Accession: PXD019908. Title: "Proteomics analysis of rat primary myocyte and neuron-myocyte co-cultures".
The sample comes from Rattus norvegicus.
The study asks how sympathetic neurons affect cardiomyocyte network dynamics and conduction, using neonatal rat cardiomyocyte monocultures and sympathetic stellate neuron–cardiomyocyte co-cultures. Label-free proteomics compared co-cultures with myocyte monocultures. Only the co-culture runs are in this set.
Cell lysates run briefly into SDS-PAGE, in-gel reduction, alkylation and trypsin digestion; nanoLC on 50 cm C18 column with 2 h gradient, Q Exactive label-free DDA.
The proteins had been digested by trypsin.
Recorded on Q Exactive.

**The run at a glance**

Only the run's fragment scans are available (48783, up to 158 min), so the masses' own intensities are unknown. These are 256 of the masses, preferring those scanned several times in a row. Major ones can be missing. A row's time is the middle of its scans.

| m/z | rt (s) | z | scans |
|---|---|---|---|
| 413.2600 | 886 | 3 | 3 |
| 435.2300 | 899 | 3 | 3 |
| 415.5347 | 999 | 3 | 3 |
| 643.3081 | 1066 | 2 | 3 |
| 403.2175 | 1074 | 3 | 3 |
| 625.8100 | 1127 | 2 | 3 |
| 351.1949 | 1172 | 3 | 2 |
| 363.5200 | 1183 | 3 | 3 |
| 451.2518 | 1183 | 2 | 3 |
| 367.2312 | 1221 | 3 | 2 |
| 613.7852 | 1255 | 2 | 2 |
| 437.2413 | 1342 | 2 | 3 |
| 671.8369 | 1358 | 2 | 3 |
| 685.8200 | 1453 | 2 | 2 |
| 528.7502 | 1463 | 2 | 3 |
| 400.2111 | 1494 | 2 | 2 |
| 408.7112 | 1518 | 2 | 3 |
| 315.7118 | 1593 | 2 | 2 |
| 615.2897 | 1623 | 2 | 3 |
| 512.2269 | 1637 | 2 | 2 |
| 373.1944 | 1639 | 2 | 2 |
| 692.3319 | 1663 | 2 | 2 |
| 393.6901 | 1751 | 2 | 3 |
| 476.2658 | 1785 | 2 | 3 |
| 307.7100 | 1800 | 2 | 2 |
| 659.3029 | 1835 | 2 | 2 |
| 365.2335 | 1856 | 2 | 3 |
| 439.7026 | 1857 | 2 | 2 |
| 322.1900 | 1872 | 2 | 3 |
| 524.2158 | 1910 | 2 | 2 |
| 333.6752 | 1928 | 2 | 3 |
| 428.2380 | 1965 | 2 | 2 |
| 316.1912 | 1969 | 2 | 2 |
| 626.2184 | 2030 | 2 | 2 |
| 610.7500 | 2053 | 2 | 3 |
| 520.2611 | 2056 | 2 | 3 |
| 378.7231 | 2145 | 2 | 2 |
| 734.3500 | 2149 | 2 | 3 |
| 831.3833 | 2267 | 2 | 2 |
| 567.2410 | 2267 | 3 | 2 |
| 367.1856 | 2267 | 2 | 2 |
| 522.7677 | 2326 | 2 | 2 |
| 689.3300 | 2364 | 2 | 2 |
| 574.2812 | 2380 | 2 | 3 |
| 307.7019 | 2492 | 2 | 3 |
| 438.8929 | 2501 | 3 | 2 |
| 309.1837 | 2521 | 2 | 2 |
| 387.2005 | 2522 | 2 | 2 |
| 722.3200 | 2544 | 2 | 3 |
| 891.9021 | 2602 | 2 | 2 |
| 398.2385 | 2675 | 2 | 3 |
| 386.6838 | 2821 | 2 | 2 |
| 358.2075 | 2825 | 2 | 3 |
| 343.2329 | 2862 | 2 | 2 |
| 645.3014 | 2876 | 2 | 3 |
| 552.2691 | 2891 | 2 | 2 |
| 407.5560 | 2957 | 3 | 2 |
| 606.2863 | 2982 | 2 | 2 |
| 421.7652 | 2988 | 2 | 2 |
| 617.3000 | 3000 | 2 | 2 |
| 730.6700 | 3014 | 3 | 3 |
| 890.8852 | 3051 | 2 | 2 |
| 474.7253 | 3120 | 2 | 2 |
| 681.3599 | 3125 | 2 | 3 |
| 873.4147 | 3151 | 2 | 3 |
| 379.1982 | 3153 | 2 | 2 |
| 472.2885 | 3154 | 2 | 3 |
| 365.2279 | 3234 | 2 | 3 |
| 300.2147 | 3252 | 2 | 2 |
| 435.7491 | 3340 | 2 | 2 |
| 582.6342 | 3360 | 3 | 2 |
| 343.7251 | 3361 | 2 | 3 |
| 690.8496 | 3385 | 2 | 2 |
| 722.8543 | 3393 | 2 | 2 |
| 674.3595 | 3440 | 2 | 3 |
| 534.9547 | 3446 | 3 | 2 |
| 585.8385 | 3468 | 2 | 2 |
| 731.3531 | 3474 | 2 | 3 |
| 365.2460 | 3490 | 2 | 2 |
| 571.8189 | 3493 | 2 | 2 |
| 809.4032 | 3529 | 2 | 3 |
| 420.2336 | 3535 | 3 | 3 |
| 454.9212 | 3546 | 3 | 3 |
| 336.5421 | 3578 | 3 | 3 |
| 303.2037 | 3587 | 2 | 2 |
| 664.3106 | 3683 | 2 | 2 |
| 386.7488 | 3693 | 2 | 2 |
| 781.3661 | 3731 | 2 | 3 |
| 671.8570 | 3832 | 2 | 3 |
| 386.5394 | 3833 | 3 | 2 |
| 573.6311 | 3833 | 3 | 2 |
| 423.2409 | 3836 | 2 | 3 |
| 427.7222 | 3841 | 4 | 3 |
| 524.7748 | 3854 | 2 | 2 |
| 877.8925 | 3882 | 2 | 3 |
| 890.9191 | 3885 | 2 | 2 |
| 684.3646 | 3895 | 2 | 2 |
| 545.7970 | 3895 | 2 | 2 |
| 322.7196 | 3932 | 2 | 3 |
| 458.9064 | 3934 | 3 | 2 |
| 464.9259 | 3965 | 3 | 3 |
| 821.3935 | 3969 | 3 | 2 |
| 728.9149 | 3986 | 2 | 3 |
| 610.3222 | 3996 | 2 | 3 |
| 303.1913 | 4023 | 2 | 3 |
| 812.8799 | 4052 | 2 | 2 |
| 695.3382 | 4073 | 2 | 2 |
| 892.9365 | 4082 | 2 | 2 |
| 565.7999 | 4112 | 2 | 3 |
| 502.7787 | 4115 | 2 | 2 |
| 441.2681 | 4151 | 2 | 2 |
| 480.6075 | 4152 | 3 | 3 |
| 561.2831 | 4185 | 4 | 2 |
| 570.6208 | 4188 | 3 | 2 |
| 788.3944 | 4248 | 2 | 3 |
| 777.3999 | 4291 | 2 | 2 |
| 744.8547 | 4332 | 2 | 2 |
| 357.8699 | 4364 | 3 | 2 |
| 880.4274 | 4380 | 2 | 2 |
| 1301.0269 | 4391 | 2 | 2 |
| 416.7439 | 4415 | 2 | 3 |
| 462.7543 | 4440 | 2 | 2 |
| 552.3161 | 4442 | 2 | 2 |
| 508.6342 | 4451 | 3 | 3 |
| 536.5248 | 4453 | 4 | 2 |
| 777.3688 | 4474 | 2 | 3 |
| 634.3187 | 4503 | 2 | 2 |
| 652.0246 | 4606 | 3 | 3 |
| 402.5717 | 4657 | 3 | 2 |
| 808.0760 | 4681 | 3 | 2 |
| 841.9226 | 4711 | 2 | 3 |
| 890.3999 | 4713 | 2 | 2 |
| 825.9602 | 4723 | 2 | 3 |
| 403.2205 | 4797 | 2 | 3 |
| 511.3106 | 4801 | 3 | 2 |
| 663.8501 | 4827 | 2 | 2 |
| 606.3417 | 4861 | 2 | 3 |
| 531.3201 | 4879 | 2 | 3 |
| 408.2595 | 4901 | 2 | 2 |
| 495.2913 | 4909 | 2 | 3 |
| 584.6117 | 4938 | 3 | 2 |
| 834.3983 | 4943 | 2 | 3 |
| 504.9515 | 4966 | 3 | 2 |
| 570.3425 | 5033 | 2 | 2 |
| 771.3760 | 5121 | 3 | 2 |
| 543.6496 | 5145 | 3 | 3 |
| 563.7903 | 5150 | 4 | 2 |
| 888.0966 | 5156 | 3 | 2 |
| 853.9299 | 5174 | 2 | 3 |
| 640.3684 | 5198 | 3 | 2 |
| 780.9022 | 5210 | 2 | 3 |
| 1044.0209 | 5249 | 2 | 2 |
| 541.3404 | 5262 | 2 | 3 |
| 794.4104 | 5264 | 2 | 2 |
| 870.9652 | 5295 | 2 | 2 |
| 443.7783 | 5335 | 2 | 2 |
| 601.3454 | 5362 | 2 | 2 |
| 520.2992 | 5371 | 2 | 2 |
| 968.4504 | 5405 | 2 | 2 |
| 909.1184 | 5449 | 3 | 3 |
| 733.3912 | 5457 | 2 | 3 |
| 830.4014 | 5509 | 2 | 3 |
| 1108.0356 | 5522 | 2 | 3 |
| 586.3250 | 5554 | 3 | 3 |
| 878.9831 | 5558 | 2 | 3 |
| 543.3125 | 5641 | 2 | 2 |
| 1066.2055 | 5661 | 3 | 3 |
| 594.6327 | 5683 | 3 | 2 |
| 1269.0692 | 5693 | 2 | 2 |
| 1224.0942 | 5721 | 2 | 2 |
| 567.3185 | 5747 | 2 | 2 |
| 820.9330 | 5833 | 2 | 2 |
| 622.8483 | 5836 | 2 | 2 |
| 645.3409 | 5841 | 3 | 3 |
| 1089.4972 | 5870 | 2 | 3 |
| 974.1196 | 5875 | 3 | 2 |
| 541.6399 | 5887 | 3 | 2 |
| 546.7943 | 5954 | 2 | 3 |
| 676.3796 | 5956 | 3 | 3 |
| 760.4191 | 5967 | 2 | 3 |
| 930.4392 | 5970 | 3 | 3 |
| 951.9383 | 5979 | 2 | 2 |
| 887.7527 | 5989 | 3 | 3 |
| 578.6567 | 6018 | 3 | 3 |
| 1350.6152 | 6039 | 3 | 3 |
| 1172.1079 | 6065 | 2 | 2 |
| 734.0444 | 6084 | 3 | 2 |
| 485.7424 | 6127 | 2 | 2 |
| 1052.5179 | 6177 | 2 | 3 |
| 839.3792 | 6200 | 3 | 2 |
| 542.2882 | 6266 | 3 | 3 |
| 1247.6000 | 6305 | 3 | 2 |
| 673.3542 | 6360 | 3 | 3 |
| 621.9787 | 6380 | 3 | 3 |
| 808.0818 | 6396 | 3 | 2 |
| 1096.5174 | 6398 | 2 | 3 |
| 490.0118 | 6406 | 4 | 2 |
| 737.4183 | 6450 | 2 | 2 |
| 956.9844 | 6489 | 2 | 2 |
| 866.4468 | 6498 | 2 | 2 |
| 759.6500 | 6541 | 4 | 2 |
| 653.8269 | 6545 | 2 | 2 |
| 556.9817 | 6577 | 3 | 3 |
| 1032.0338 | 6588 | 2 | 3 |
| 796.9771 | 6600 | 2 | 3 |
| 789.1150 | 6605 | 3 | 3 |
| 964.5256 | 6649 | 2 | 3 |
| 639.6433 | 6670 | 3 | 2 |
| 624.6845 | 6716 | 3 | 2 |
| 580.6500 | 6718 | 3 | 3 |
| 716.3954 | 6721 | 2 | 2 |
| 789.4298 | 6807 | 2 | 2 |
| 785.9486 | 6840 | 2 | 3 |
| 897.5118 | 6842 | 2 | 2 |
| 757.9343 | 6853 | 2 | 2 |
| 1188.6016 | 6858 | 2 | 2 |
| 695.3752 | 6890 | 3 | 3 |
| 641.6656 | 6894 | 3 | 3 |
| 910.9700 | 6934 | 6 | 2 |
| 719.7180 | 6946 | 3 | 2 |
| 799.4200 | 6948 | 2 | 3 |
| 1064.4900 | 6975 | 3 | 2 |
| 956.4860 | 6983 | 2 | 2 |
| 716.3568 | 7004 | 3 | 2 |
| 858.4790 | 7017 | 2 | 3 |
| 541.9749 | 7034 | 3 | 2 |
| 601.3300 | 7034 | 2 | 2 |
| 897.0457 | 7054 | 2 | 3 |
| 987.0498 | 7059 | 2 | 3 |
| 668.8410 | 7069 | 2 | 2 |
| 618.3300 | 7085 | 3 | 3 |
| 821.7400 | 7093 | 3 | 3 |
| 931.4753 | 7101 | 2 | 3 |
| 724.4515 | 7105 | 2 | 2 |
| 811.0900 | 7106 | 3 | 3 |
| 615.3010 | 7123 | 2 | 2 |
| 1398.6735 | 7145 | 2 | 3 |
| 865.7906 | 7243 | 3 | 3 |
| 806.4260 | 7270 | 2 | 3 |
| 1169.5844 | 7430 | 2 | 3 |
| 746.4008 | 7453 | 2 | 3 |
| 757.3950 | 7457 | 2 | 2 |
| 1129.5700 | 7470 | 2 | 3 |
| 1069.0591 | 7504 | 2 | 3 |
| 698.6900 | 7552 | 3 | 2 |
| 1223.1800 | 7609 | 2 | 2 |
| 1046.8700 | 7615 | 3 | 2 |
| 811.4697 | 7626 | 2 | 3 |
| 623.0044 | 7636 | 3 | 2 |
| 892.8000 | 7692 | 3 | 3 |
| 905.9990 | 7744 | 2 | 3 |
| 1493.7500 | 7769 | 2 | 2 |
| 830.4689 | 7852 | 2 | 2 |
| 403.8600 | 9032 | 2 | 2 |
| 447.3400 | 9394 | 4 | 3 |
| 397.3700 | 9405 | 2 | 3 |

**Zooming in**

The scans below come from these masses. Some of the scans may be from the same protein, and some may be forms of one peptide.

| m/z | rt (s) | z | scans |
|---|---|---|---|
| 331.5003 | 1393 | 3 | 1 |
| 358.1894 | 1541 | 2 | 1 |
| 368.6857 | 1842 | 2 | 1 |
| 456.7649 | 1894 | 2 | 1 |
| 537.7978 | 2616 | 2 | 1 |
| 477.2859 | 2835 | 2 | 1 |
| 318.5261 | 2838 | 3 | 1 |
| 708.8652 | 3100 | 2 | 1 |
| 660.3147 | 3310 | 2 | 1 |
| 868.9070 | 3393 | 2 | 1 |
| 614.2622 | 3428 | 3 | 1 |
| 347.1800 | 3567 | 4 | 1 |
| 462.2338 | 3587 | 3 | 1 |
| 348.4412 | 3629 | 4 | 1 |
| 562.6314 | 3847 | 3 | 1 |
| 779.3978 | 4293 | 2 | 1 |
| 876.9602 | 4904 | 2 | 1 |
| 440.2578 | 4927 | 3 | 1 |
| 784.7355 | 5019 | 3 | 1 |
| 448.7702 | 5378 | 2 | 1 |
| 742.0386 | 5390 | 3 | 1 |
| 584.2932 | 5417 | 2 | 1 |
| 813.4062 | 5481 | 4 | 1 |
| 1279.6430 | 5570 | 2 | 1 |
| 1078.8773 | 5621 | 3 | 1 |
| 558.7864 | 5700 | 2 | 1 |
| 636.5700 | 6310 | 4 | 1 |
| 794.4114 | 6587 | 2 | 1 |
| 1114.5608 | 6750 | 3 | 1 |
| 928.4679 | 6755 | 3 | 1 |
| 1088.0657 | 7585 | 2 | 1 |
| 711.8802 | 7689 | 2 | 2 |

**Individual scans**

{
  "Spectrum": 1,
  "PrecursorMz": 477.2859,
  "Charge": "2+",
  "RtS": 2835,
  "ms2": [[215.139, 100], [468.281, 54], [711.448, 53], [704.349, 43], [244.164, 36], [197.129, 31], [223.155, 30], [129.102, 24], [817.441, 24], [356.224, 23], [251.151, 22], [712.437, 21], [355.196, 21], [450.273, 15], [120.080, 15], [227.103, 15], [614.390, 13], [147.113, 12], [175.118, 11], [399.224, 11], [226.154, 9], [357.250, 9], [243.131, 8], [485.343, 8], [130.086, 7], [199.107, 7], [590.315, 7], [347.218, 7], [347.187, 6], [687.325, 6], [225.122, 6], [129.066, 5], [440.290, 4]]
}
Peak identities: y1 (147.113) | y2 (244.164) | y3 (357.250) | y4 (485.343) | y5 (614.390) | y6 (711.448) | y6^2 (356.224) | b2 (243.131) | y1-18 (129.102) | y1-17 (130.086) | y2-18 (226.154) | y6-18^2 (347.218) | b2-18 (225.122) | a2 (215.139) | prec-18^2 (468.281) | int(PE-28) (199.107) | int(PE) (227.103) | int(PEK) (355.196)
Peptide candidates: {"ELPEKLPK": "99%"}
Source protein: Decorin (Dcn, Q01129)

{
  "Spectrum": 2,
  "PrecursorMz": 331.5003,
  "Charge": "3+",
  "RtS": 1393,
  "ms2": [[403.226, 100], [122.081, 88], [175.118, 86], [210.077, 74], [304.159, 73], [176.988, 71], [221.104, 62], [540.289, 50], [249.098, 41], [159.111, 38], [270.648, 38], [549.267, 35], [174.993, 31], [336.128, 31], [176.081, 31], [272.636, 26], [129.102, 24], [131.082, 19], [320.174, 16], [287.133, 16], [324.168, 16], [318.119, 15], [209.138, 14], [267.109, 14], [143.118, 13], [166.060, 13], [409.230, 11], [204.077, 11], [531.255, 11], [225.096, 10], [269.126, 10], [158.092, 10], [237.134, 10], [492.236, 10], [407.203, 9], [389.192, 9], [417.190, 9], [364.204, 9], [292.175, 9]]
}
Peak identities: y1 (175.118) | y2 (304.159) | y3 (403.226) | y4 (540.289) | y4^2 (270.648) | b2 (267.109) | y1-17 (158.092) | y2-17 (287.133) | b2-18 (249.098) | b3-18 (336.128) | int(HSV) (324.168)
Peptide candidates: {"EHSVHVER": "99%"}
Source protein: Laminin subunit alpha 2 (Lama2, A0A0G2JWX2)

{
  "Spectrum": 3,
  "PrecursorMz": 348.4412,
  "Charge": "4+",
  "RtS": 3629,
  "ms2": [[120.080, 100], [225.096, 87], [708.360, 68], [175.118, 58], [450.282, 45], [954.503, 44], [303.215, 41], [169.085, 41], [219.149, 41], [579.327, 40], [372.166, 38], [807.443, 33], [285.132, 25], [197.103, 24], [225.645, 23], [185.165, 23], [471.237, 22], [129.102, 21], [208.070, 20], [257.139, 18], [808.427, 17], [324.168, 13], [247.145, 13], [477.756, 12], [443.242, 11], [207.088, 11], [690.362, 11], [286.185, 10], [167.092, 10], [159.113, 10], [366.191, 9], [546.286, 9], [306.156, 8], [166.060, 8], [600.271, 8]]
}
Peak identities: y1 (175.118) | y2 (303.215) | y3 (450.282) | y3^2 (225.645) | y4 (579.327) | y5 (708.360) | y6 (807.443) | y7 (954.503) | y7^2 (477.756) | y8^2 (546.286) | b8^2 (471.237) | y2-17 (286.185) | y5-18 (690.362) | a2 (185.165) | int(SH-28) (197.103) | int(SH-18) (207.088) | int(FV-28) (219.149) | int(SH) (225.096) | int(FV) (247.145) | int(VSH-18) (306.156) | int(VSH) (324.168) | int(SHF) (372.166) | F immonium (120.080)
Peptide candidates: {"LVSHFVEEFKR": "99%"}
Source protein: Heat shock 70 kDa protein 1B (Hspa1b, P0DMW1) (or a close relative)

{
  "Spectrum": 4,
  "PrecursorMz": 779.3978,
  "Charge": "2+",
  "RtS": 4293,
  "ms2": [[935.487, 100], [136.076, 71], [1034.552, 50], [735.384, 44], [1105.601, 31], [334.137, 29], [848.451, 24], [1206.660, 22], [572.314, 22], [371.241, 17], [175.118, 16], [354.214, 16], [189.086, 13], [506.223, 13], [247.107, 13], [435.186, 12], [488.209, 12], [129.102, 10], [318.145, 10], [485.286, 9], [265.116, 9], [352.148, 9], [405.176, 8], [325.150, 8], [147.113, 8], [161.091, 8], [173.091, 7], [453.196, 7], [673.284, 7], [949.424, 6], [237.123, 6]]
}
Peak identities: y1 (175.118) | y3 (371.241) | y4 (485.286) | y5 (572.314) | y6 (735.384) | y7 (848.451) | y8 (935.487) | y9 (1034.552) | y10 (1105.601) | y11 (1206.660) | b2 (189.086) | b3 (352.148) | b4 (453.196) | y3-17 (354.214) | b3-18 (334.137) | b4-18 (435.186) | b5-18 (506.223) | a2 (161.091) | int(TA) (173.091) | int(YT-28) (237.123) | int(YT-18) (247.107) | int(YT) (265.116) | Y immonium (136.076)
Peptide candidates: {"TSYTAVSLYSNPVR": "99%"}
Source protein: Decorin (Dcn, Q01129)

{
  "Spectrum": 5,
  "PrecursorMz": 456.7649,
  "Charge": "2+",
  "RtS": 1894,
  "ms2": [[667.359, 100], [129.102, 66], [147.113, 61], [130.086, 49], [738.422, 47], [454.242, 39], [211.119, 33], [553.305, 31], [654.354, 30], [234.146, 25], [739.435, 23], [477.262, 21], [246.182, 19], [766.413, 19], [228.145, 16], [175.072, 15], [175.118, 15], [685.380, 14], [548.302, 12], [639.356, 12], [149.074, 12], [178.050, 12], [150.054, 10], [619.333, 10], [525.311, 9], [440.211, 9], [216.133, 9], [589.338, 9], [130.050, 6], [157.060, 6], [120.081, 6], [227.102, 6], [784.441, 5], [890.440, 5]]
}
Peak identities: y1 (147.113) | y2 (246.182) | y6 (685.380) | b2 (228.145) | b4 (454.242) | b5 (553.305) | b6 (667.359) | b7 (766.413) | y1-18 (129.102) | y1-17 (130.086) | b2-17 (211.119) | a5 (525.311) | a6 (639.356) | a7 (738.422) | int(PE) (227.102) | int(PEVN) (440.211)
Peptide candidates: {"ARPEVNVK": "99%"}
Source protein: Laminin subunit alpha 2 (Lama2, A0A0G2JWX2)

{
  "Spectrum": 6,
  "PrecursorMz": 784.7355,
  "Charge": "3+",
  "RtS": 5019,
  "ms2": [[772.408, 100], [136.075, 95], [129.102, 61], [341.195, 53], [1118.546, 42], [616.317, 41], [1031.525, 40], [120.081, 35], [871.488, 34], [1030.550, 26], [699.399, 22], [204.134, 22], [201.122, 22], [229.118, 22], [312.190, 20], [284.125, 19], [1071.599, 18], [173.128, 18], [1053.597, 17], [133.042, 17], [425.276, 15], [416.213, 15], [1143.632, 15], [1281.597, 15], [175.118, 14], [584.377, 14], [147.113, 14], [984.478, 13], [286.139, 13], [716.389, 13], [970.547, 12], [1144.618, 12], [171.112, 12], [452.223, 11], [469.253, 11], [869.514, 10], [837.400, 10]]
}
Peak identities: y1 (147.113) | y2 (204.134) | y3 (341.195) | y4 (469.253) | y5 (616.317) | y7 (772.408) | y8 (871.488) | y9 (1031.525) | y10 (1118.546) | y11 (1281.597) | b6 (584.377) | b7 (699.399) | b9 (869.514) | b10 (970.547) | b11 (1071.599) | y1-18 (129.102) | y4-17 (452.223) | b11-18 (1053.597) | int(IG) (171.112) | int(ID-28) (201.122) | int(ID) (229.118) | int(GID) (286.139) | F immonium (120.081) | C(cam) immonium (133.042) | Y immonium (136.075)
Peptide candidates: {"KTAIGIDLGTTYSC(+57.02)VGVFQHGK": "99%"}
Source protein: Heat shock 70 kDa protein 1B (Hspa1b, P0DMW1)
Another precursor seems to contribute: TPILLGSVAHQIYR, charge 2, m/z 784.45; its peaks: y1 (175.118) | b3 (312.190) | b4 (425.276) | y5 (716.389) | y9 (1030.550) | y10 (1143.632)

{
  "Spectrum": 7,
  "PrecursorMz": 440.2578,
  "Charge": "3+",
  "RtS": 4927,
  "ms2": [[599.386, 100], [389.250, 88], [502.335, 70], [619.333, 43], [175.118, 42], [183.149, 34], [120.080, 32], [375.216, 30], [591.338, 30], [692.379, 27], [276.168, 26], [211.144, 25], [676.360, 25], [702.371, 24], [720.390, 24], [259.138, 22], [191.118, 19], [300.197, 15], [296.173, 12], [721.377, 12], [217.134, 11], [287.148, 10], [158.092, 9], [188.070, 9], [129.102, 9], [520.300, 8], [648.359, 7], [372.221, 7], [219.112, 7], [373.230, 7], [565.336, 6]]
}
Peak identities: y1 (175.118) | y2 (276.168) | y3 (389.250) | y4 (502.335) | y5 (599.386) | y5^2 (300.197) | b2 (219.112) | b3 (375.216) | b5 (619.333) | b6 (720.390) | y1-17 (158.092) | y2-17 (259.138) | y3-17 (372.221) | b6-18 (702.371) | a2 (191.118) | a5 (591.338) | int(PL-28) (183.149) | int(PL) (211.144) | F immonium (120.080)
Peptide candidates: {"AFRPFTPLITR": "99%"}
Source protein: Lipopolysaccharide-binding protein (Lbp, Q63313)

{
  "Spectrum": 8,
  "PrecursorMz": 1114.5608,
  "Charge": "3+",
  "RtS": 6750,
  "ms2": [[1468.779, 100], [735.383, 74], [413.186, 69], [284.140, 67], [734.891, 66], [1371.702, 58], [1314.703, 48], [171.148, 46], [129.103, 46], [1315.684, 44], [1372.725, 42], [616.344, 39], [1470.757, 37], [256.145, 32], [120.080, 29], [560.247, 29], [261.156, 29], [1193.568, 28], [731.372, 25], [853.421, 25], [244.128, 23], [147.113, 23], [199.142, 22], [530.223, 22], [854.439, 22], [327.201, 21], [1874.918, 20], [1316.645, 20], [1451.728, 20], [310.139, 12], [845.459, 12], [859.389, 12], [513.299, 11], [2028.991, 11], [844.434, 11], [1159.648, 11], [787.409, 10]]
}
Peak identities: y1 (147.113) | y2 (261.156) | y5 (616.344) | y6 (731.372) | y10 (1159.648) | y12 (1371.702) | y13 (1468.779) | y13^2 (734.891) | b2 (199.142) | b3 (327.201) | b8 (859.389) | y1-18 (129.103) | y2-17 (244.128) | y13-17 (1451.728) | a2 (171.148) | int(PW-28) (256.145) | int(PW) (284.140) | int(PPD) (310.139) | int(PWE) (413.186) | int(PWEF) (560.247) | F immonium (120.080)
Peptide candidates: {"VVQC(+57.02)SDLGLDKVPWEFPPDTTLLDLQNNK": "90%"}
Source protein: Decorin (Dcn, Q01129)

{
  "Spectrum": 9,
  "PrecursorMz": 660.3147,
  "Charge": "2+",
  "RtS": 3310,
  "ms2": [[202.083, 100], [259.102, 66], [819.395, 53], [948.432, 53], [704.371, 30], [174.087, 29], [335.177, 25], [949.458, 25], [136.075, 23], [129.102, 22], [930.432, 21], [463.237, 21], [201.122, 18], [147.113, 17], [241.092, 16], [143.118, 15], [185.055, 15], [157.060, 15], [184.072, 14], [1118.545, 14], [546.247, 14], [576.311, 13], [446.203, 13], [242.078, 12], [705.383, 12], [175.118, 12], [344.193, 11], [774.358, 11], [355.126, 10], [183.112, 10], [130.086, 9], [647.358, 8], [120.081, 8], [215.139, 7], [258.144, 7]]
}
Peak identities: y1 (147.113) | y3 (335.177) | y4 (463.237) | y5 (576.311) | y6 (647.358) | y7 (704.371) | y8 (819.395) | y9 (948.432) | y11 (1118.545) | b2 (202.083) | b3 (259.102) | y1-18 (129.102) | y1-17 (130.086) | y4-17 (446.203) | y9-18 (930.432) | b2-18 (184.072) | b2-17 (185.055) | b3-18 (241.092) | b3-17 (242.078) | a2 (174.087) | int(SGI) (258.144)
Peptide candidates: {"NSGIEN(+0.98)GALQGMK": "99%"}
Source protein: Decorin (Dcn, Q01129)

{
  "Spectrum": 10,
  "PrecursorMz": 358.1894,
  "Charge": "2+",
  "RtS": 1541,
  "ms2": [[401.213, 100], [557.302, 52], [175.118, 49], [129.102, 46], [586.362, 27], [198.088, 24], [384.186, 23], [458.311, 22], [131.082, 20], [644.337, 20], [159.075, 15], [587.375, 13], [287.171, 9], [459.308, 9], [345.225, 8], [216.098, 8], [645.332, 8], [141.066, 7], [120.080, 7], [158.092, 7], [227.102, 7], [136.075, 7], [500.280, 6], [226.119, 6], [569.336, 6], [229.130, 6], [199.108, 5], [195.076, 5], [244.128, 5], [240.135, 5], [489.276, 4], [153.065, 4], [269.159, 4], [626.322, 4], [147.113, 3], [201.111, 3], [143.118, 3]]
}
Peak identities: y1 (175.118) | y3 (401.213) | y4 (500.280) | y5 (557.302) | y6 (644.337) | b2 (159.075) | b3 (216.098) | y1-17 (158.092) | y3-17 (384.186) | y6-18 (626.322) | b2-18 (141.066) | b3-18 (198.088) | a2 (131.082) | int(PE-28) (199.108) | int(SGV-18) (226.119) | int(PE) (227.102) | int(SGV) (244.128)
Peptide candidates: {"ASGVPER": "99%"}
Source protein: Tubulin tyrosine ligase like 12 (Ttll12, D4A1Q9)

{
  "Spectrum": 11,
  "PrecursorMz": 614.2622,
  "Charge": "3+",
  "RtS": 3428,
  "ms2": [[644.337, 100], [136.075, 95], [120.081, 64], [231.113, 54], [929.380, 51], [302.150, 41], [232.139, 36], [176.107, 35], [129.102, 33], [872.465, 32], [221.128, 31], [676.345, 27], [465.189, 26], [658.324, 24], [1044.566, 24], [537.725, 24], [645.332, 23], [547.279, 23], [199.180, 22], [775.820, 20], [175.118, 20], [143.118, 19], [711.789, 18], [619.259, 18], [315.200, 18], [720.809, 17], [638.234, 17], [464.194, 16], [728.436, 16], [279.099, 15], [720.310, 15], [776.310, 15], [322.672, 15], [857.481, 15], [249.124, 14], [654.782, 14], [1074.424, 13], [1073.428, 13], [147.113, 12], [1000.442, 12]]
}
Peak identities: y1 (175.118) | y2 (232.139) | y5 (638.234) | y8 (929.380) | y8^2 (465.189) | y10 (1073.428) | y13^2 (711.789) | b2 (249.124) | b2-18 (231.113) | b3-18 (302.150) | a2 (221.128) | int(YD) (279.099) | F immonium (120.081) | Y immonium (136.075) | y10 M+1 (1074.424)
Peptide candidates: {"FTAVYDAGSPGHMC(+57.02)DGR": "90%"}
Source protein: Laminin subunit alpha 2 (Lama2, A0A0G2JWX2)

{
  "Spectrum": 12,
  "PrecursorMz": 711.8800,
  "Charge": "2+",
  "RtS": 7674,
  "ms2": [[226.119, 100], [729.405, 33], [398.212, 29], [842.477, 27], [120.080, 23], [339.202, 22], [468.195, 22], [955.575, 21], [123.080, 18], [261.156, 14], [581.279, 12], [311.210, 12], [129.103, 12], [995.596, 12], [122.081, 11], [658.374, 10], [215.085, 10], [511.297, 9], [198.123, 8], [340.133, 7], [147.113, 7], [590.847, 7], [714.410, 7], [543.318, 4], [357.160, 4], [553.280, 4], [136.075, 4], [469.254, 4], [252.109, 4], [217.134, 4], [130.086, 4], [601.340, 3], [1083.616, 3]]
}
Peak identities: y1 (147.113) | y2 (261.156) | y3 (398.212) | y4 (511.297) | y5 (658.374) | y6 (729.405) | y7 (842.477) | y8 (955.575) | y9 (1083.616) | y10^2 (590.847) | b3 (340.133) | b4 (468.195) | b5 (581.279) | y1-18 (129.103) | y1-17 (130.086) | a2 (215.085) | a5 (553.280) | int(PQ-28) (198.123) | int(PQ) (226.119) | int(HN) (252.109) | int(PQI) (339.202) | int(AFLH) (469.254) | F immonium (120.080)
Peptide candidates: {"C(+39.99)VPQIIAFLHNK": "75%"}
Source protein: E3 UFM1-protein ligase 1 (Ufl1, B2GV24), if the peptide is right

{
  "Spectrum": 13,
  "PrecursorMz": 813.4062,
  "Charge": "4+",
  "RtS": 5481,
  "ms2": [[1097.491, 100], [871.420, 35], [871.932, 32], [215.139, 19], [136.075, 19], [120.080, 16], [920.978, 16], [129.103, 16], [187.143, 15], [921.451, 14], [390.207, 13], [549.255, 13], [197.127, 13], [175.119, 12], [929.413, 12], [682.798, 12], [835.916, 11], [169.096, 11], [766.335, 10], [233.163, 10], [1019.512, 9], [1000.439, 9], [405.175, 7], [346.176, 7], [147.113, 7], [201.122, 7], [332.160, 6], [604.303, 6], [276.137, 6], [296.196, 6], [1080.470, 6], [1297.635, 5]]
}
Peak identities: y1 (175.119) | y3 (390.207) | y6 (766.335) | y7 (929.413) | y8 (1000.439) | y9 (1097.491) | y9^2 (549.255) | y11 (1297.635) | b2 (276.137) | b3 (405.175) | b15^2 (835.916) | b16^2 (871.420) | b17^2 (920.978) | y9-17 (1080.470) | b19-17^2 (1019.512) | int(PA) (169.096) | int(IT-28) (187.143) | int(PV) (197.127) | int(VT) (201.122) | int(IT) (215.139) | int(PAY) (332.160) | F immonium (120.080) | Y immonium (136.075)
Peptide candidates: {"M(+15.99)KEIAEAYLGHPVTNAVITVPAYFNDSQR": "90%"}
Source protein: Heat shock 70 kDa protein 1B (Hspa1b, P0DMW1)

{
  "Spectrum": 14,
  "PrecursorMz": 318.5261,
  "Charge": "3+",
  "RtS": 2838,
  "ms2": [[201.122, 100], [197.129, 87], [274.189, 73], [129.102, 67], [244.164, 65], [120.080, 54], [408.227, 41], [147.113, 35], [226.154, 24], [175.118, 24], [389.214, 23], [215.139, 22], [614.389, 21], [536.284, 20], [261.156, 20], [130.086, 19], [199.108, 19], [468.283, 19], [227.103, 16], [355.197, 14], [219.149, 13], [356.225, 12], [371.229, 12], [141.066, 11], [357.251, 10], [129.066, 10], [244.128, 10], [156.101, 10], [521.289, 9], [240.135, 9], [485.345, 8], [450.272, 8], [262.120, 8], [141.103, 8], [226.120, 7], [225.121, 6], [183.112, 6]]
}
The same neutral mass as scan 1, at another charge and at about the same time. Shared peaks include that scan's y1, y2, y3, y4, y5 and y6^2.
Peak identities: y1 (147.113) | y2 (244.164) | y3 (357.251) | y4 (485.345) | y5 (614.389) | y6^2 (356.225) | y1-18 (129.102) | y1-17 (130.086) | y2-18 (226.154) | b2-18 (225.121) | a2 (215.139) | int(PEK) (355.197) | int(EKL) (371.229) | int(LPEK) (468.283)
Peptide candidates: {"ELPEKLPK": "99%"}
Source protein: Decorin (Dcn, Q01129)

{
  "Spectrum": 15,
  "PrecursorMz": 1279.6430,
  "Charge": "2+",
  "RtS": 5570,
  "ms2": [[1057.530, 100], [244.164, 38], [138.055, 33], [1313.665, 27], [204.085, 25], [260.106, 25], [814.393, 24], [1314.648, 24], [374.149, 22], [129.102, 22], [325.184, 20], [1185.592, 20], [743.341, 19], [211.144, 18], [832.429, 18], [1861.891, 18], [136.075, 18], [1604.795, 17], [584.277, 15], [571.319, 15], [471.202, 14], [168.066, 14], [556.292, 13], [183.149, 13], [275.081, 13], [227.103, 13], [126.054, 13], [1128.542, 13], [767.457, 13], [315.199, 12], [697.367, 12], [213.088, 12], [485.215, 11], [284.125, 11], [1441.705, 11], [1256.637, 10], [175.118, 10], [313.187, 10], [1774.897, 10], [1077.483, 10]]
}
Peak identities: y2 (244.164) | y3 (315.199) | y6 (571.319) | y9 (832.429) | y12 (1057.530) | y14 (1185.592) | y15 (1256.637) | y16 (1313.665) | y17 (1441.705) | y18 (1604.795) | y20 (1774.897) | y21 (1861.891) | b2 (260.106) | b3 (374.149) | b4 (471.202) | b5 (584.277) | b6 (697.367) | y1-18 (129.102) | a5 (556.292) | int(PI-28) (183.149) | int(PI) (211.144) | int(C(+57.02)N) (275.081) | int(NPI) (325.184) | int(C(+57.02)NPI) (485.215) | Y immonium (136.075)
Peptide candidates: {"VC(+57.02)NPIISGLYQGAGAPGAGGFGAQAPK": "99%"}
Source protein: Heat shock 70 kDa protein 1B (Hspa1b, P0DMW1)

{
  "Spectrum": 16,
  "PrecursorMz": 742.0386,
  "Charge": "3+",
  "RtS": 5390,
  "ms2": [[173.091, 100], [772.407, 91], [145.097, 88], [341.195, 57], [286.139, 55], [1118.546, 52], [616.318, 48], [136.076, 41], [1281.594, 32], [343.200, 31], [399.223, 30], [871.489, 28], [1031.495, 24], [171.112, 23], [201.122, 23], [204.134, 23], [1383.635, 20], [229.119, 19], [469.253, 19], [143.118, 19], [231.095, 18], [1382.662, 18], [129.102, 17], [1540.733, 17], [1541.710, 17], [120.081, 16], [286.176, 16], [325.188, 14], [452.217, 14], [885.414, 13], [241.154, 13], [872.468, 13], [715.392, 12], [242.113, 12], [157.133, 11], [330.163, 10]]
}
Compared with scan 6, the neutral mass is about 128.09 Da lighter. Shared peaks include that scan's y2, y3, y4, y5, y7, y8, y10 and y11.
Peak identities: y2 (204.134) | y3 (341.195) | y4 (469.253) | y5 (616.318) | y6 (715.392) | y7 (772.407) | y8 (871.489) | y9 (1031.495) | y10 (1118.546) | y11 (1281.594) | y12 (1382.662) | y14 (1540.733) | b2 (173.091) | b3 (286.176) | b4 (343.200) | y1-18 (129.102) | y4-17 (452.217) | b4-18 (325.188) | a2 (145.097) | int(IG-28) (143.118) | int(IG) (171.112) | int(ID-28) (201.122) | int(ID) (229.119) | int(GID) (286.139) | int(IGID) (399.223) | F immonium (120.081) | Y immonium (136.076)
Peptide candidates: {"TAIGIDLGTTYSC(+57.02)VGVFQHGK": "99%"}
Source protein: Heat shock 70 kDa protein 1B (Hspa1b, P0DMW1)

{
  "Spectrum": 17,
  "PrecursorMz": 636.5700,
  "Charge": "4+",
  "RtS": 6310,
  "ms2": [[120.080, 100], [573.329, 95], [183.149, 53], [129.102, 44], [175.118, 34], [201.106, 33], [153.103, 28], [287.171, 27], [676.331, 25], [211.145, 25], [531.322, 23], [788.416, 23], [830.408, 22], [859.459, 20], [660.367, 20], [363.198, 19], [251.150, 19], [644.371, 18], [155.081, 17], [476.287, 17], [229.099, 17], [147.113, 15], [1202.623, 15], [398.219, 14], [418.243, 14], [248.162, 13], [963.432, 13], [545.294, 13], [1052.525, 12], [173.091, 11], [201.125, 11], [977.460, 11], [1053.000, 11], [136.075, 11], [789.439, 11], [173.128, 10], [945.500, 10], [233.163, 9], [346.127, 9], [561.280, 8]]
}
Peak identities: y1 (175.118) | y3 (418.243) | y4 (531.322) | y5 (660.367) | y6 (788.416) | y7 (859.459) | y9^3 (363.198) | y10 (1202.623) | y18^2 (1052.525) | b2 (211.145) | a2 (183.149) | int(SEE) (346.127)
Peptide candidates: {"LPPMSEELSDKIDDLAQEIKDR as its M+1 isotope": "90%"}
Source protein: Laminin subunit alpha 2 (Lama2, A0A0G2JWX2)

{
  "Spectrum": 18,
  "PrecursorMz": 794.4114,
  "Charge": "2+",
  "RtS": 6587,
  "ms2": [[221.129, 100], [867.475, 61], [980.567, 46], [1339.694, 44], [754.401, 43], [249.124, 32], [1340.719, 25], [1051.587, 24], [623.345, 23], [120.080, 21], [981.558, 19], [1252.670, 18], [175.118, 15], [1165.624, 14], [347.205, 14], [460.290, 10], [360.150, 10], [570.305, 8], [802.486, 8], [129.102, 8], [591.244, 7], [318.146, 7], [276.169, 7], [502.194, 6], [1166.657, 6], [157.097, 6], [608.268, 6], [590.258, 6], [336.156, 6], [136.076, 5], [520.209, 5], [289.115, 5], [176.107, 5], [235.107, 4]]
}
Peak identities: y1 (175.118) | y2 (276.169) | y3 (347.205) | y4 (460.290) | y5 (623.345) | y6 (754.401) | y7 (867.475) | y8 (980.567) | y9 (1051.587) | y10 (1165.624) | y11 (1252.670) | y12 (1339.694) | b2 (249.124) | b3 (336.156) | b6 (608.268) | b3-18 (318.146) | b5-17 (520.209) | b6-18 (590.258) | b6-17 (591.244) | a2 (221.129) | int(FS) (235.107) | int(SSN) (289.115) | int(SSNA) (360.150) | F immonium (120.080) | Y immonium (136.076)
Peptide candidates: {"TFSSNALLMYLATR": "99%"}
Source protein: Laminin subunit alpha 2 (Lama2, A0A0G2JWX2)

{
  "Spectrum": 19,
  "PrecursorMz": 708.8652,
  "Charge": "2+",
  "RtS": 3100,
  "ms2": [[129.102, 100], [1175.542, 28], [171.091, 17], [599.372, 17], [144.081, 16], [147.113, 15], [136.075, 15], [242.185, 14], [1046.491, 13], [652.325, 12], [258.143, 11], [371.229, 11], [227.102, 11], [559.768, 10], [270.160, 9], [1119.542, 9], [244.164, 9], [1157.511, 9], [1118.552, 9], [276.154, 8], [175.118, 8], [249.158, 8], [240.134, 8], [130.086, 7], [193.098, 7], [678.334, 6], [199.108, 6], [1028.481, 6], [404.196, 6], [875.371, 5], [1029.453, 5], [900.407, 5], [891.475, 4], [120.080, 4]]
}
Peak identities: y1 (175.118) | y7 (1046.491) | y8 (1175.542) | b2 (242.185) | b3 (371.229) | y7-18 (1028.481) | F immonium (120.080) | Y immonium (136.075)
Peptide candidates: {"KIERFEFYER": "90%"}
Source protein: Fucose mutarotase (RGD1311186_predicted, A6HXF9)

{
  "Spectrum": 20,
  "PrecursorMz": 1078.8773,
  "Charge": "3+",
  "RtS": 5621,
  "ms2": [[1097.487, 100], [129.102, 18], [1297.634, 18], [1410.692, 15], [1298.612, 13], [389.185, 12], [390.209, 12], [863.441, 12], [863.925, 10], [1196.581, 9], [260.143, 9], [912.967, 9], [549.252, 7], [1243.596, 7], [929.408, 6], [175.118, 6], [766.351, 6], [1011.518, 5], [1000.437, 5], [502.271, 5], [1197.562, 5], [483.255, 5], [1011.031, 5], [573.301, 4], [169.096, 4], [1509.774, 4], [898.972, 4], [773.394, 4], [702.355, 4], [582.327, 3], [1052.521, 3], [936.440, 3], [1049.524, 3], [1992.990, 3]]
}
Compared with scan 13, this peptide measures about 15.99 Da lighter. The peaks in common include scan 13's y1, y3, y6, y7, y8, y9, y9^2 and y11. Shifted by that mass, divided by the ion's charge: scan 13's b3 to 389.185, b16^2 to 863.441, b17^2 to 912.967.
Peak identities: y1 (175.118) | y3 (390.209) | y6 (766.351) | y7 (929.408) | y8 (1000.437) | y9 (1097.487) | y9^2 (549.252) | y10 (1196.581) | y11 (1297.634) | y12 (1410.692) | y13 (1509.774) | b2 (260.143) | b3 (389.185) | b4 (502.271) | b5 (573.301) | b6 (702.355) | b7 (773.394) | b8 (936.440) | b9 (1049.524) | b11 (1243.596) | b16^2 (863.441) | b17^2 (912.967) | b19-18^2 (1011.031) | b19-17^2 (1011.518) | int(PA) (169.096) | int(PVTNA) (483.255) | int(PVTNAV) (582.327)
Peptide candidates: {"MKEIAEAYLGHPVTNAVITVPAYFNDSQR": "99%"}
Source protein: Heat shock 70 kDa protein 1B (Hspa1b, P0DMW1)

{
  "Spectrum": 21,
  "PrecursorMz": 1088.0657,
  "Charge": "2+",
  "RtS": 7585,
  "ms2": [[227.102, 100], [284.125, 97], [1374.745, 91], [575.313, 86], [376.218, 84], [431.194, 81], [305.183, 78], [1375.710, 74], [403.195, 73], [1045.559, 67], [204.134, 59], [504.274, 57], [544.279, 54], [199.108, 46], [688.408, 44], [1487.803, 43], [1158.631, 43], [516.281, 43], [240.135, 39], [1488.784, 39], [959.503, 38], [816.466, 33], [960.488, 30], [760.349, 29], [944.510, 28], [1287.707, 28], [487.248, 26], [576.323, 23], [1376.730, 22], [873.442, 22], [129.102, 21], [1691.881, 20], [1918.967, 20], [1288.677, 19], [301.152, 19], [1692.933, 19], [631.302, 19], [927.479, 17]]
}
Peak identities: no ion series assigned
Peptide candidates: not identified

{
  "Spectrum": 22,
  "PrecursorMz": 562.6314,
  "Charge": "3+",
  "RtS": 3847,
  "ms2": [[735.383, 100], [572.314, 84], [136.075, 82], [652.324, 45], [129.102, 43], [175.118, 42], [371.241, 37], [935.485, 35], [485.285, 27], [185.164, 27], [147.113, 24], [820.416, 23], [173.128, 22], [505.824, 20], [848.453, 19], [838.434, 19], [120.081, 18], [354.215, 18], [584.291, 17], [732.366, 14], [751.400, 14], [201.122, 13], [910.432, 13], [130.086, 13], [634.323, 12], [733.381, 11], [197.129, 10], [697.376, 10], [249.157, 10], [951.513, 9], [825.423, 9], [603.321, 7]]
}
Against scan 4, the neutral mass is about 128.09 Da heavier. Shared peaks include scan 4's y1, y3, y4, y5, y6, y7 and y8.
Peak identities: y1 (175.118) | y3 (371.241) | y4 (485.285) | y5 (572.314) | y6 (735.383) | y7 (848.453) | y8 (935.485) | b6 (652.324) | b7 (751.400) | b8 (838.434) | b9 (951.513) | y3-17 (354.215) | b6-18 (634.323) | b7-18 (733.381) | b8-18 (820.416) | int(SL-28) (173.128) | int(PV) (197.129) | int(SL) (201.122) | Y immonium (136.075)
Peptide candidates: {"KTSYTAVSLYSNPVR": "99%"}
Source protein: Decorin (Dcn, Q01129)

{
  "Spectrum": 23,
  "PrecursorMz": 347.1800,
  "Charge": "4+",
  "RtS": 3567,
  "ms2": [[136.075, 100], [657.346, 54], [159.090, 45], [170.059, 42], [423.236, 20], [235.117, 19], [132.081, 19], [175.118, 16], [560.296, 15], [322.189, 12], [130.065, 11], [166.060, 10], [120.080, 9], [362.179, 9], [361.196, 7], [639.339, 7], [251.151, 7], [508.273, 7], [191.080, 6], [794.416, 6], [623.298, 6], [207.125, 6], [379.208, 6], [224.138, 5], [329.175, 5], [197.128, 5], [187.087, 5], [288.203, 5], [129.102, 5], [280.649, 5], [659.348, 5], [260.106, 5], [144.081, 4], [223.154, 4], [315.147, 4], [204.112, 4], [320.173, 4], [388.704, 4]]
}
Peak identities: y1 (175.118) | y2 (322.189) | y3 (423.236) | y4 (560.296) | y4^2 (280.649) | y5 (657.346) | y5^2 (329.175) | y6 (794.416) | y5-18 (639.339) | y5-18^2 (320.173) | y6-18^2 (388.704) | int(HP-28) (207.125) | int(IH-28) (223.154) | int(HP) (235.117) | int(IH) (251.151) | int(WQ) (315.147) | int(QIH) (379.208) | F immonium (120.080) | Y immonium (136.075) | W immonium (159.090)
Peptide candidates: {"YWQIHPHTFR as its M+1 isotope": "98%"}
Source protein: Decorin (Dcn, Q01129)

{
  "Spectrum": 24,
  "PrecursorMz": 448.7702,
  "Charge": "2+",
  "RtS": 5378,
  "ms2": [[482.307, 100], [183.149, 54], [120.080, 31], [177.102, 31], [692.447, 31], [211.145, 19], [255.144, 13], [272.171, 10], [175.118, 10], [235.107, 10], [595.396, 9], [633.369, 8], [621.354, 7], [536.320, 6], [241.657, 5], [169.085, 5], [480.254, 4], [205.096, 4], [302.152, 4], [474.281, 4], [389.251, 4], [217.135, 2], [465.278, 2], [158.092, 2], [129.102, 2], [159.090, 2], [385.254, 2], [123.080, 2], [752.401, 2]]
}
Peak identities: y1 (175.118) | y2 (272.171) | y3 (385.254) | y4 (482.307) | y4^2 (241.657) | y5 (595.396) | y6 (692.447) | b2 (205.096) | b3 (302.152) | y1-17 (158.092) | y2-17 (255.144) | y4-17 (465.278) | a2 (177.102) | int(PL-28) (183.149) | int(PL) (211.145) | F immonium (120.080)
Peptide candidates: {"GFPLPLPR": "99%"}
Source protein: Lipopolysaccharide-binding protein (Lbp, Q63313)

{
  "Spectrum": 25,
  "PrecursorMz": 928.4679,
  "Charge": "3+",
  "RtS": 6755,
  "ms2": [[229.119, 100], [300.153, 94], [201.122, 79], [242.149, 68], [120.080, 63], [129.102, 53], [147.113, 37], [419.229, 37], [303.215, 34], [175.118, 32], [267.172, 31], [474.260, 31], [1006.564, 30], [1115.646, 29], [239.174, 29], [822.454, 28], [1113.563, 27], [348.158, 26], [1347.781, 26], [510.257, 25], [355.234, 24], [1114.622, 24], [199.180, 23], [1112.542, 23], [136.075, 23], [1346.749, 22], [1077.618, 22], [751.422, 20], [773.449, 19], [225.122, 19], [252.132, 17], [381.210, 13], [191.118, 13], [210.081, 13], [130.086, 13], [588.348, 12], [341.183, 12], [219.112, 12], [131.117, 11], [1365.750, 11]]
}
Peak identities: y1 (147.113) | y5 (474.260) | y8 (773.449) | y11 (1114.622) | y21^2 (1112.542) | b2 (229.119) | b3 (300.153) | y1-18 (129.102) | y1-17 (130.086) | a2 (201.122) | int(AF-28) (191.118) | int(AF) (219.112) | int(LGA) (242.149) | F immonium (120.080)
Peptide candidates: {"VEAFLGAELC(+57.02)QEAHNPIMSVLGQAAK": "90%"}
Source protein: Glutathione S-transferase theta-2 (Gstt2, P30713)

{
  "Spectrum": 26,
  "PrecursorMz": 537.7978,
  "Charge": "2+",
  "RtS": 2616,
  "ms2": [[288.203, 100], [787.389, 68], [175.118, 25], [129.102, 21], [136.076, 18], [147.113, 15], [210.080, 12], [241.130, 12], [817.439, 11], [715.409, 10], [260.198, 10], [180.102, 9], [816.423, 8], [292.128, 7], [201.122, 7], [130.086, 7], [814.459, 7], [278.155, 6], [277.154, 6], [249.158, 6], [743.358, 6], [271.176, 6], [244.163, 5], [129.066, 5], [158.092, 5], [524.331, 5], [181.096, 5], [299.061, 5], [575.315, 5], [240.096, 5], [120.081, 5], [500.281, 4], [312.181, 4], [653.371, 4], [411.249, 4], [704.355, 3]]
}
Peak identities: y1 (175.118) | y2 (288.203) | y5 (575.315) | y6 (704.355) | y7 (817.439) | b4 (500.281) | b7 (787.389) | y1-17 (158.092) | y2-17 (271.176) | b2-17 (241.130)
Peptide candidates: {"TRLETADLR": "99%"}
Source protein: Laminin subunit alpha 2 (Lama2, A0A0G2JWX2)

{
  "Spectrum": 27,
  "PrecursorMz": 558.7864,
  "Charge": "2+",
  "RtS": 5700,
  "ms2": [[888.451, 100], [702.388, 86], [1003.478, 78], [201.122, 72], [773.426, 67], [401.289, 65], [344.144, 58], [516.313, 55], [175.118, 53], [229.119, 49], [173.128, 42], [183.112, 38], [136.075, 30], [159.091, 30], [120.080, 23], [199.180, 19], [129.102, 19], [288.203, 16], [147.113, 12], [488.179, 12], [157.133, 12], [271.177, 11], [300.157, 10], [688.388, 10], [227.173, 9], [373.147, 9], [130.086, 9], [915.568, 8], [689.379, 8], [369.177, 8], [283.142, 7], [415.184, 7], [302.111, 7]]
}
Peak identities: y1 (175.118) | y2 (288.203) | y3 (401.289) | y4 (516.313) | y5 (702.388) | y6 (773.426) | y7 (888.451) | y8 (1003.478) | b2 (229.119) | b3 (344.144) | b4 (415.184) | y2-17 (271.177) | a2 (201.122) | int(LL-28) (199.180) | int(LL) (227.173) | int(WD) (302.111) | int(DAW) (373.147) | int(DDAW) (488.179) | W immonium (159.091)
Peptide candidates: {"LDDAWDLLR": "99%"}
Source protein: Laminin subunit alpha 2 (Lama2, A0A0G2JWX2)

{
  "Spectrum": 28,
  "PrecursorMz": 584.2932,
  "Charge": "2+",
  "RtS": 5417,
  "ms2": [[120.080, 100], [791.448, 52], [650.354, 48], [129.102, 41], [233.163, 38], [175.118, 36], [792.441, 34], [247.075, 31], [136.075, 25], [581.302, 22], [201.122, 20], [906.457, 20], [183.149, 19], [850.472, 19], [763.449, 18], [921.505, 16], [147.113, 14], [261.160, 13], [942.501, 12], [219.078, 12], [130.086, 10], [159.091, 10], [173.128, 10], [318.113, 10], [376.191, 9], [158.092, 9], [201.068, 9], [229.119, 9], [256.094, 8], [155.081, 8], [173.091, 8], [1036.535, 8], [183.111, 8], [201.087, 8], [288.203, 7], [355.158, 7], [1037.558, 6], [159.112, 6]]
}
Peak identities: y1 (175.118) | y6 (650.354) | y7 (763.449) | y8 (850.472) | y9 (921.505) | y10 (1036.535) | b2 (247.075) | b3 (318.113) | y1-17 (158.092) | y3-17 (376.191) | a2 (219.078) | int(SL-28) (173.128) | int(SL-18) (183.111) | int(SL) (201.122) | int(LF-28) (233.163) | int(LF) (261.160) | F immonium (120.080)
Peptide candidates: {"MDASLGSLFAR": "99%"}
Source protein: Protein FAM3C (Fam3c, Q810F4)

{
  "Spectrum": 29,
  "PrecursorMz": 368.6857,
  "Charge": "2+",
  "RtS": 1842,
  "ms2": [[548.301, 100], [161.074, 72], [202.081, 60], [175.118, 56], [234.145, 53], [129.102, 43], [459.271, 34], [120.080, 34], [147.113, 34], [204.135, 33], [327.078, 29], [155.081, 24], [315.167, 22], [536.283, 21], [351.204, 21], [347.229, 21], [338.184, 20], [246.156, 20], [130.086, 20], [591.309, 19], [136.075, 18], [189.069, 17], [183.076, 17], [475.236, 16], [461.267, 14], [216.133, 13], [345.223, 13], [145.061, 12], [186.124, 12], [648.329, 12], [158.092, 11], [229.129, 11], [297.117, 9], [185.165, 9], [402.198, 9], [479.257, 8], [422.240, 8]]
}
Peak identities: y1 (147.113) | y2 (234.145) | y3 (347.229) | y4 (461.267) | y5 (548.301) | b2 (189.069) | y1-18 (129.102) | y1-17 (130.086) | y2-18 (216.133) | a2 (161.074) | int(SNL) (315.167) | int(SNLS) (402.198)
Peptide candidates: {"GMSNLSK": "98%"}
Source protein: Decorin (Dcn, Q01129)

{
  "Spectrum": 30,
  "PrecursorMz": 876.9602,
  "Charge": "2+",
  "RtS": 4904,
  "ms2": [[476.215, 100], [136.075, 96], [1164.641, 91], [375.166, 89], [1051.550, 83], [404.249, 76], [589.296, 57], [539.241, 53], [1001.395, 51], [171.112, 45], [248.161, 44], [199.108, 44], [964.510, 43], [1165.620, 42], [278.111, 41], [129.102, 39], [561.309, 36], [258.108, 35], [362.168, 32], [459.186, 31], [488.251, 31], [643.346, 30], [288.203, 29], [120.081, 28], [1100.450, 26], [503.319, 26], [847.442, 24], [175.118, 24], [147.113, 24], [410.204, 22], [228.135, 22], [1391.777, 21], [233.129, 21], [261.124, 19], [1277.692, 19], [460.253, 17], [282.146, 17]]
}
Peak identities: y1 (147.113) | y2 (248.161) | y4 (404.249) | y5 (503.319) | y9 (964.510) | y10 (1051.550) | y11 (1164.641) | y12 (1277.692) | y13 (1391.777) | b2 (199.108) | b3 (362.168) | b4 (476.215) | b5 (589.296) | y1-18 (129.102) | b4-17 (459.186) | a2 (171.112) | int(NI) (228.135) | int(PY-28) (233.129) | int(PY) (261.124) | int(YN) (278.111) | int(PYN) (375.166) | int(PYNI) (488.251) | Y immonium (136.075)
Peptide candidates: {"TPYNILSSPNYVGVTK": "99%"}
Source protein: Laminin subunit alpha 2 (Lama2, A0A0G2JWX2)

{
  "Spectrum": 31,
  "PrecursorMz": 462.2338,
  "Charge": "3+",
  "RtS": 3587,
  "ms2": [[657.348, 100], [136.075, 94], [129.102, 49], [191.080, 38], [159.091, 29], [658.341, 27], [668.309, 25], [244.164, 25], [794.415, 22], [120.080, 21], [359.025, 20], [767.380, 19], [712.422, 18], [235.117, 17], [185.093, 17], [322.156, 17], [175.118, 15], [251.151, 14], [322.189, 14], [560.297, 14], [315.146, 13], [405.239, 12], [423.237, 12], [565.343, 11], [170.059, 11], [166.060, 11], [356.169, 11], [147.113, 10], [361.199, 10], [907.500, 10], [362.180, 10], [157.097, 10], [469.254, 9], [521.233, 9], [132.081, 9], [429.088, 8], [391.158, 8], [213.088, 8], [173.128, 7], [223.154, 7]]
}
Peak identities: y1 (175.118) | y2 (322.189) | y3 (423.237) | y4 (560.297) | y5 (657.348) | y6 (794.415) | y7 (907.500) | b5-17^2 (356.169) | a2 (322.156) | int(IH) (251.151) | int(WQ) (315.146) | F immonium (120.080) | Y immonium (136.075) | W immonium (159.091)
Peptide candidates: {"YWQIHPHTFR": "99%"}
Source protein: Decorin (Dcn, Q01129)

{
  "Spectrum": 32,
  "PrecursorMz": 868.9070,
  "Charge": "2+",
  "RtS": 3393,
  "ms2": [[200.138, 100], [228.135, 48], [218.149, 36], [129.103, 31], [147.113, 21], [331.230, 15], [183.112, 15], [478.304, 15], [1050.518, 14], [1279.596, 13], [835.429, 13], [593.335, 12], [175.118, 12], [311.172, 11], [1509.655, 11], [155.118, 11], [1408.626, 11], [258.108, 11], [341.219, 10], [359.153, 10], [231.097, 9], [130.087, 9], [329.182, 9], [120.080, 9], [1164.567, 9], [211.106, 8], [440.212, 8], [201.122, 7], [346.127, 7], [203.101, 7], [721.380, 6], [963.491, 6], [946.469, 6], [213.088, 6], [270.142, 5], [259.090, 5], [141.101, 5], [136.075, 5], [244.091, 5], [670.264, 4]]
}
Peak identities: y1 (147.113) | y2 (218.149) | y3 (331.230) | y4 (478.304) | y5 (593.335) | y6 (721.380) | y7 (835.429) | y8 (963.491) | y9 (1050.518) | y10 (1164.567) | y11 (1279.596) | y12 (1408.626) | y13 (1509.655) | b2 (228.135) | b3 (329.182) | y1-18 (129.103) | y1-17 (130.087) | y2-17 (201.122) | y8-17 (946.469) | b2-17 (211.106) | b3-18 (311.172) | b4-18 (440.212) | b6-17 (670.264) | a2 (200.138) | int(TE-28) (203.101) | int(TE-18) (213.088) | int(TE) (231.097) | int(QD) (244.091) | int(TED) (346.127) | F immonium (120.080)
Peptide candidates: {"NLTEDNSQNQDFIAK": "99%"}
Source protein: Ataxin-10 (Atxn10, Q9ER24)

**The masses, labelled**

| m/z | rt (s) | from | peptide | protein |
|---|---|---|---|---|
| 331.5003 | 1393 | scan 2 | EHSVHVER | Lama2 |
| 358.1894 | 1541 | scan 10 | ASGVPER | Ttll12 |
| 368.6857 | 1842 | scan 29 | GMSNLSK | Dcn |
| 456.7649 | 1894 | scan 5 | ARPEVNVK | Lama2 |
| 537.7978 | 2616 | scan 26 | TRLETADLR | Lama2 |
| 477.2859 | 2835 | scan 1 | ELPEKLPK | Dcn |
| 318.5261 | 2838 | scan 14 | ELPEKLPK | Dcn |
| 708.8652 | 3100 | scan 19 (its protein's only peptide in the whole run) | KIERFEFYER | Fucose mutarotase (A6HXF9) (rests on one peptide) |
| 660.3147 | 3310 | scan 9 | NSGIEN(+0.98)GALQGMK | Dcn |
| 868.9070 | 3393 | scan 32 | NLTEDNSQNQDFIAK | Atxn10 |
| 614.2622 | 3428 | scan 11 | FTAVYDAGSPGHMC(+57.02)DGR | Lama2 |
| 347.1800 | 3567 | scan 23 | YWQIHPHTFR as its M+1 isotope | Dcn |
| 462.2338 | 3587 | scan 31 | YWQIHPHTFR | Dcn |
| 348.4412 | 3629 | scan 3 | LVSHFVEEFKR | Hspa1b (or a close relative) |
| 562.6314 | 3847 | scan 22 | KTSYTAVSLYSNPVR | Dcn |
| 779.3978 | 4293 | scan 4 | TSYTAVSLYSNPVR | Dcn |
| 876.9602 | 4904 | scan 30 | TPYNILSSPNYVGVTK | Lama2 |
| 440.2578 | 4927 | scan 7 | AFRPFTPLITR | Lbp |
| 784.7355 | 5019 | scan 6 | KTAIGIDLGTTYSC(+57.02)VGVFQHGK | Hspa1b |
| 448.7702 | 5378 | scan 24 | GFPLPLPR | Lbp |
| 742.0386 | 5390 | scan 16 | TAIGIDLGTTYSC(+57.02)VGVFQHGK | Hspa1b |
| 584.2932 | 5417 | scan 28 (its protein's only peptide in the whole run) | MDASLGSLFAR | Fam3c (rests on one peptide) |
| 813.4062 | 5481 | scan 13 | M(+15.99)KEIAEAYLGHPVTNAVITVPAYFNDSQR | Hspa1b |
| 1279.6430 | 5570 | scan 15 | VC(+57.02)NPIISGLYQGAGAPGAGGFGAQAPK | Hspa1b |
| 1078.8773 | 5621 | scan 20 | MKEIAEAYLGHPVTNAVITVPAYFNDSQR | Hspa1b |
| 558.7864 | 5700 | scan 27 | LDDAWDLLR | Lama2 |
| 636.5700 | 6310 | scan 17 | LPPMSEELSDKIDDLAQEIKDR as its M+1 isotope | Lama2 |
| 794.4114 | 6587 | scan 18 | TFSSNALLMYLATR | Lama2 |
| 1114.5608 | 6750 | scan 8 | VVQC(+57.02)SDLGLDKVPWEFPPDTTLLDLQNNK | Dcn |
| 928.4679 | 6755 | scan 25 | VEAFLGAELC(+57.02)QEAHNPIMSVLGQAAK | Gstt2 |
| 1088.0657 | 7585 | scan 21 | unassigned | - |
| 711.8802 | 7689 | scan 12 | C(+39.99)VPQIIAFLHNK (uncertain) | Ufl1, if the peptide is right |

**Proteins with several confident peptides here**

- Scans 1, 4, 8, 9, 14, 22, 23, 29 and 31: 7 peptides of Decorin (Dcn, Q01129). These scans cover residues 59-87, 138-145, 183-195, 238-244 and 316-340 of its 354 residues.
- Scans 2, 5, 11, 17, 18, 26, 27 and 30: 8 peptides of Laminin subunit alpha 2 (Lama2, A0A0G2JWX2). These scans cover residues 1800-1808, 1880-1901, 2017-2025, 2387-2400, 2500-2507, 2521-2536, 2640-2647 and 3025-3041 of its 3139 residues.
- Scans 3, 6, 13, 15, 16 and 20: 5 peptides of Heat shock 70 kDa protein 1B (Hspa1b, P0DMW1). These scans cover residues 4-25, 127-155, 237-247 and 602-628 of its 641 residues. 1 of the peptides could also come from a close relative.
- Scans 7 and 24: 2 peptides of Lipopolysaccharide-binding protein (Lbp, Q63313). These scans cover residues 320-330 and 447-454 of its 481 residues.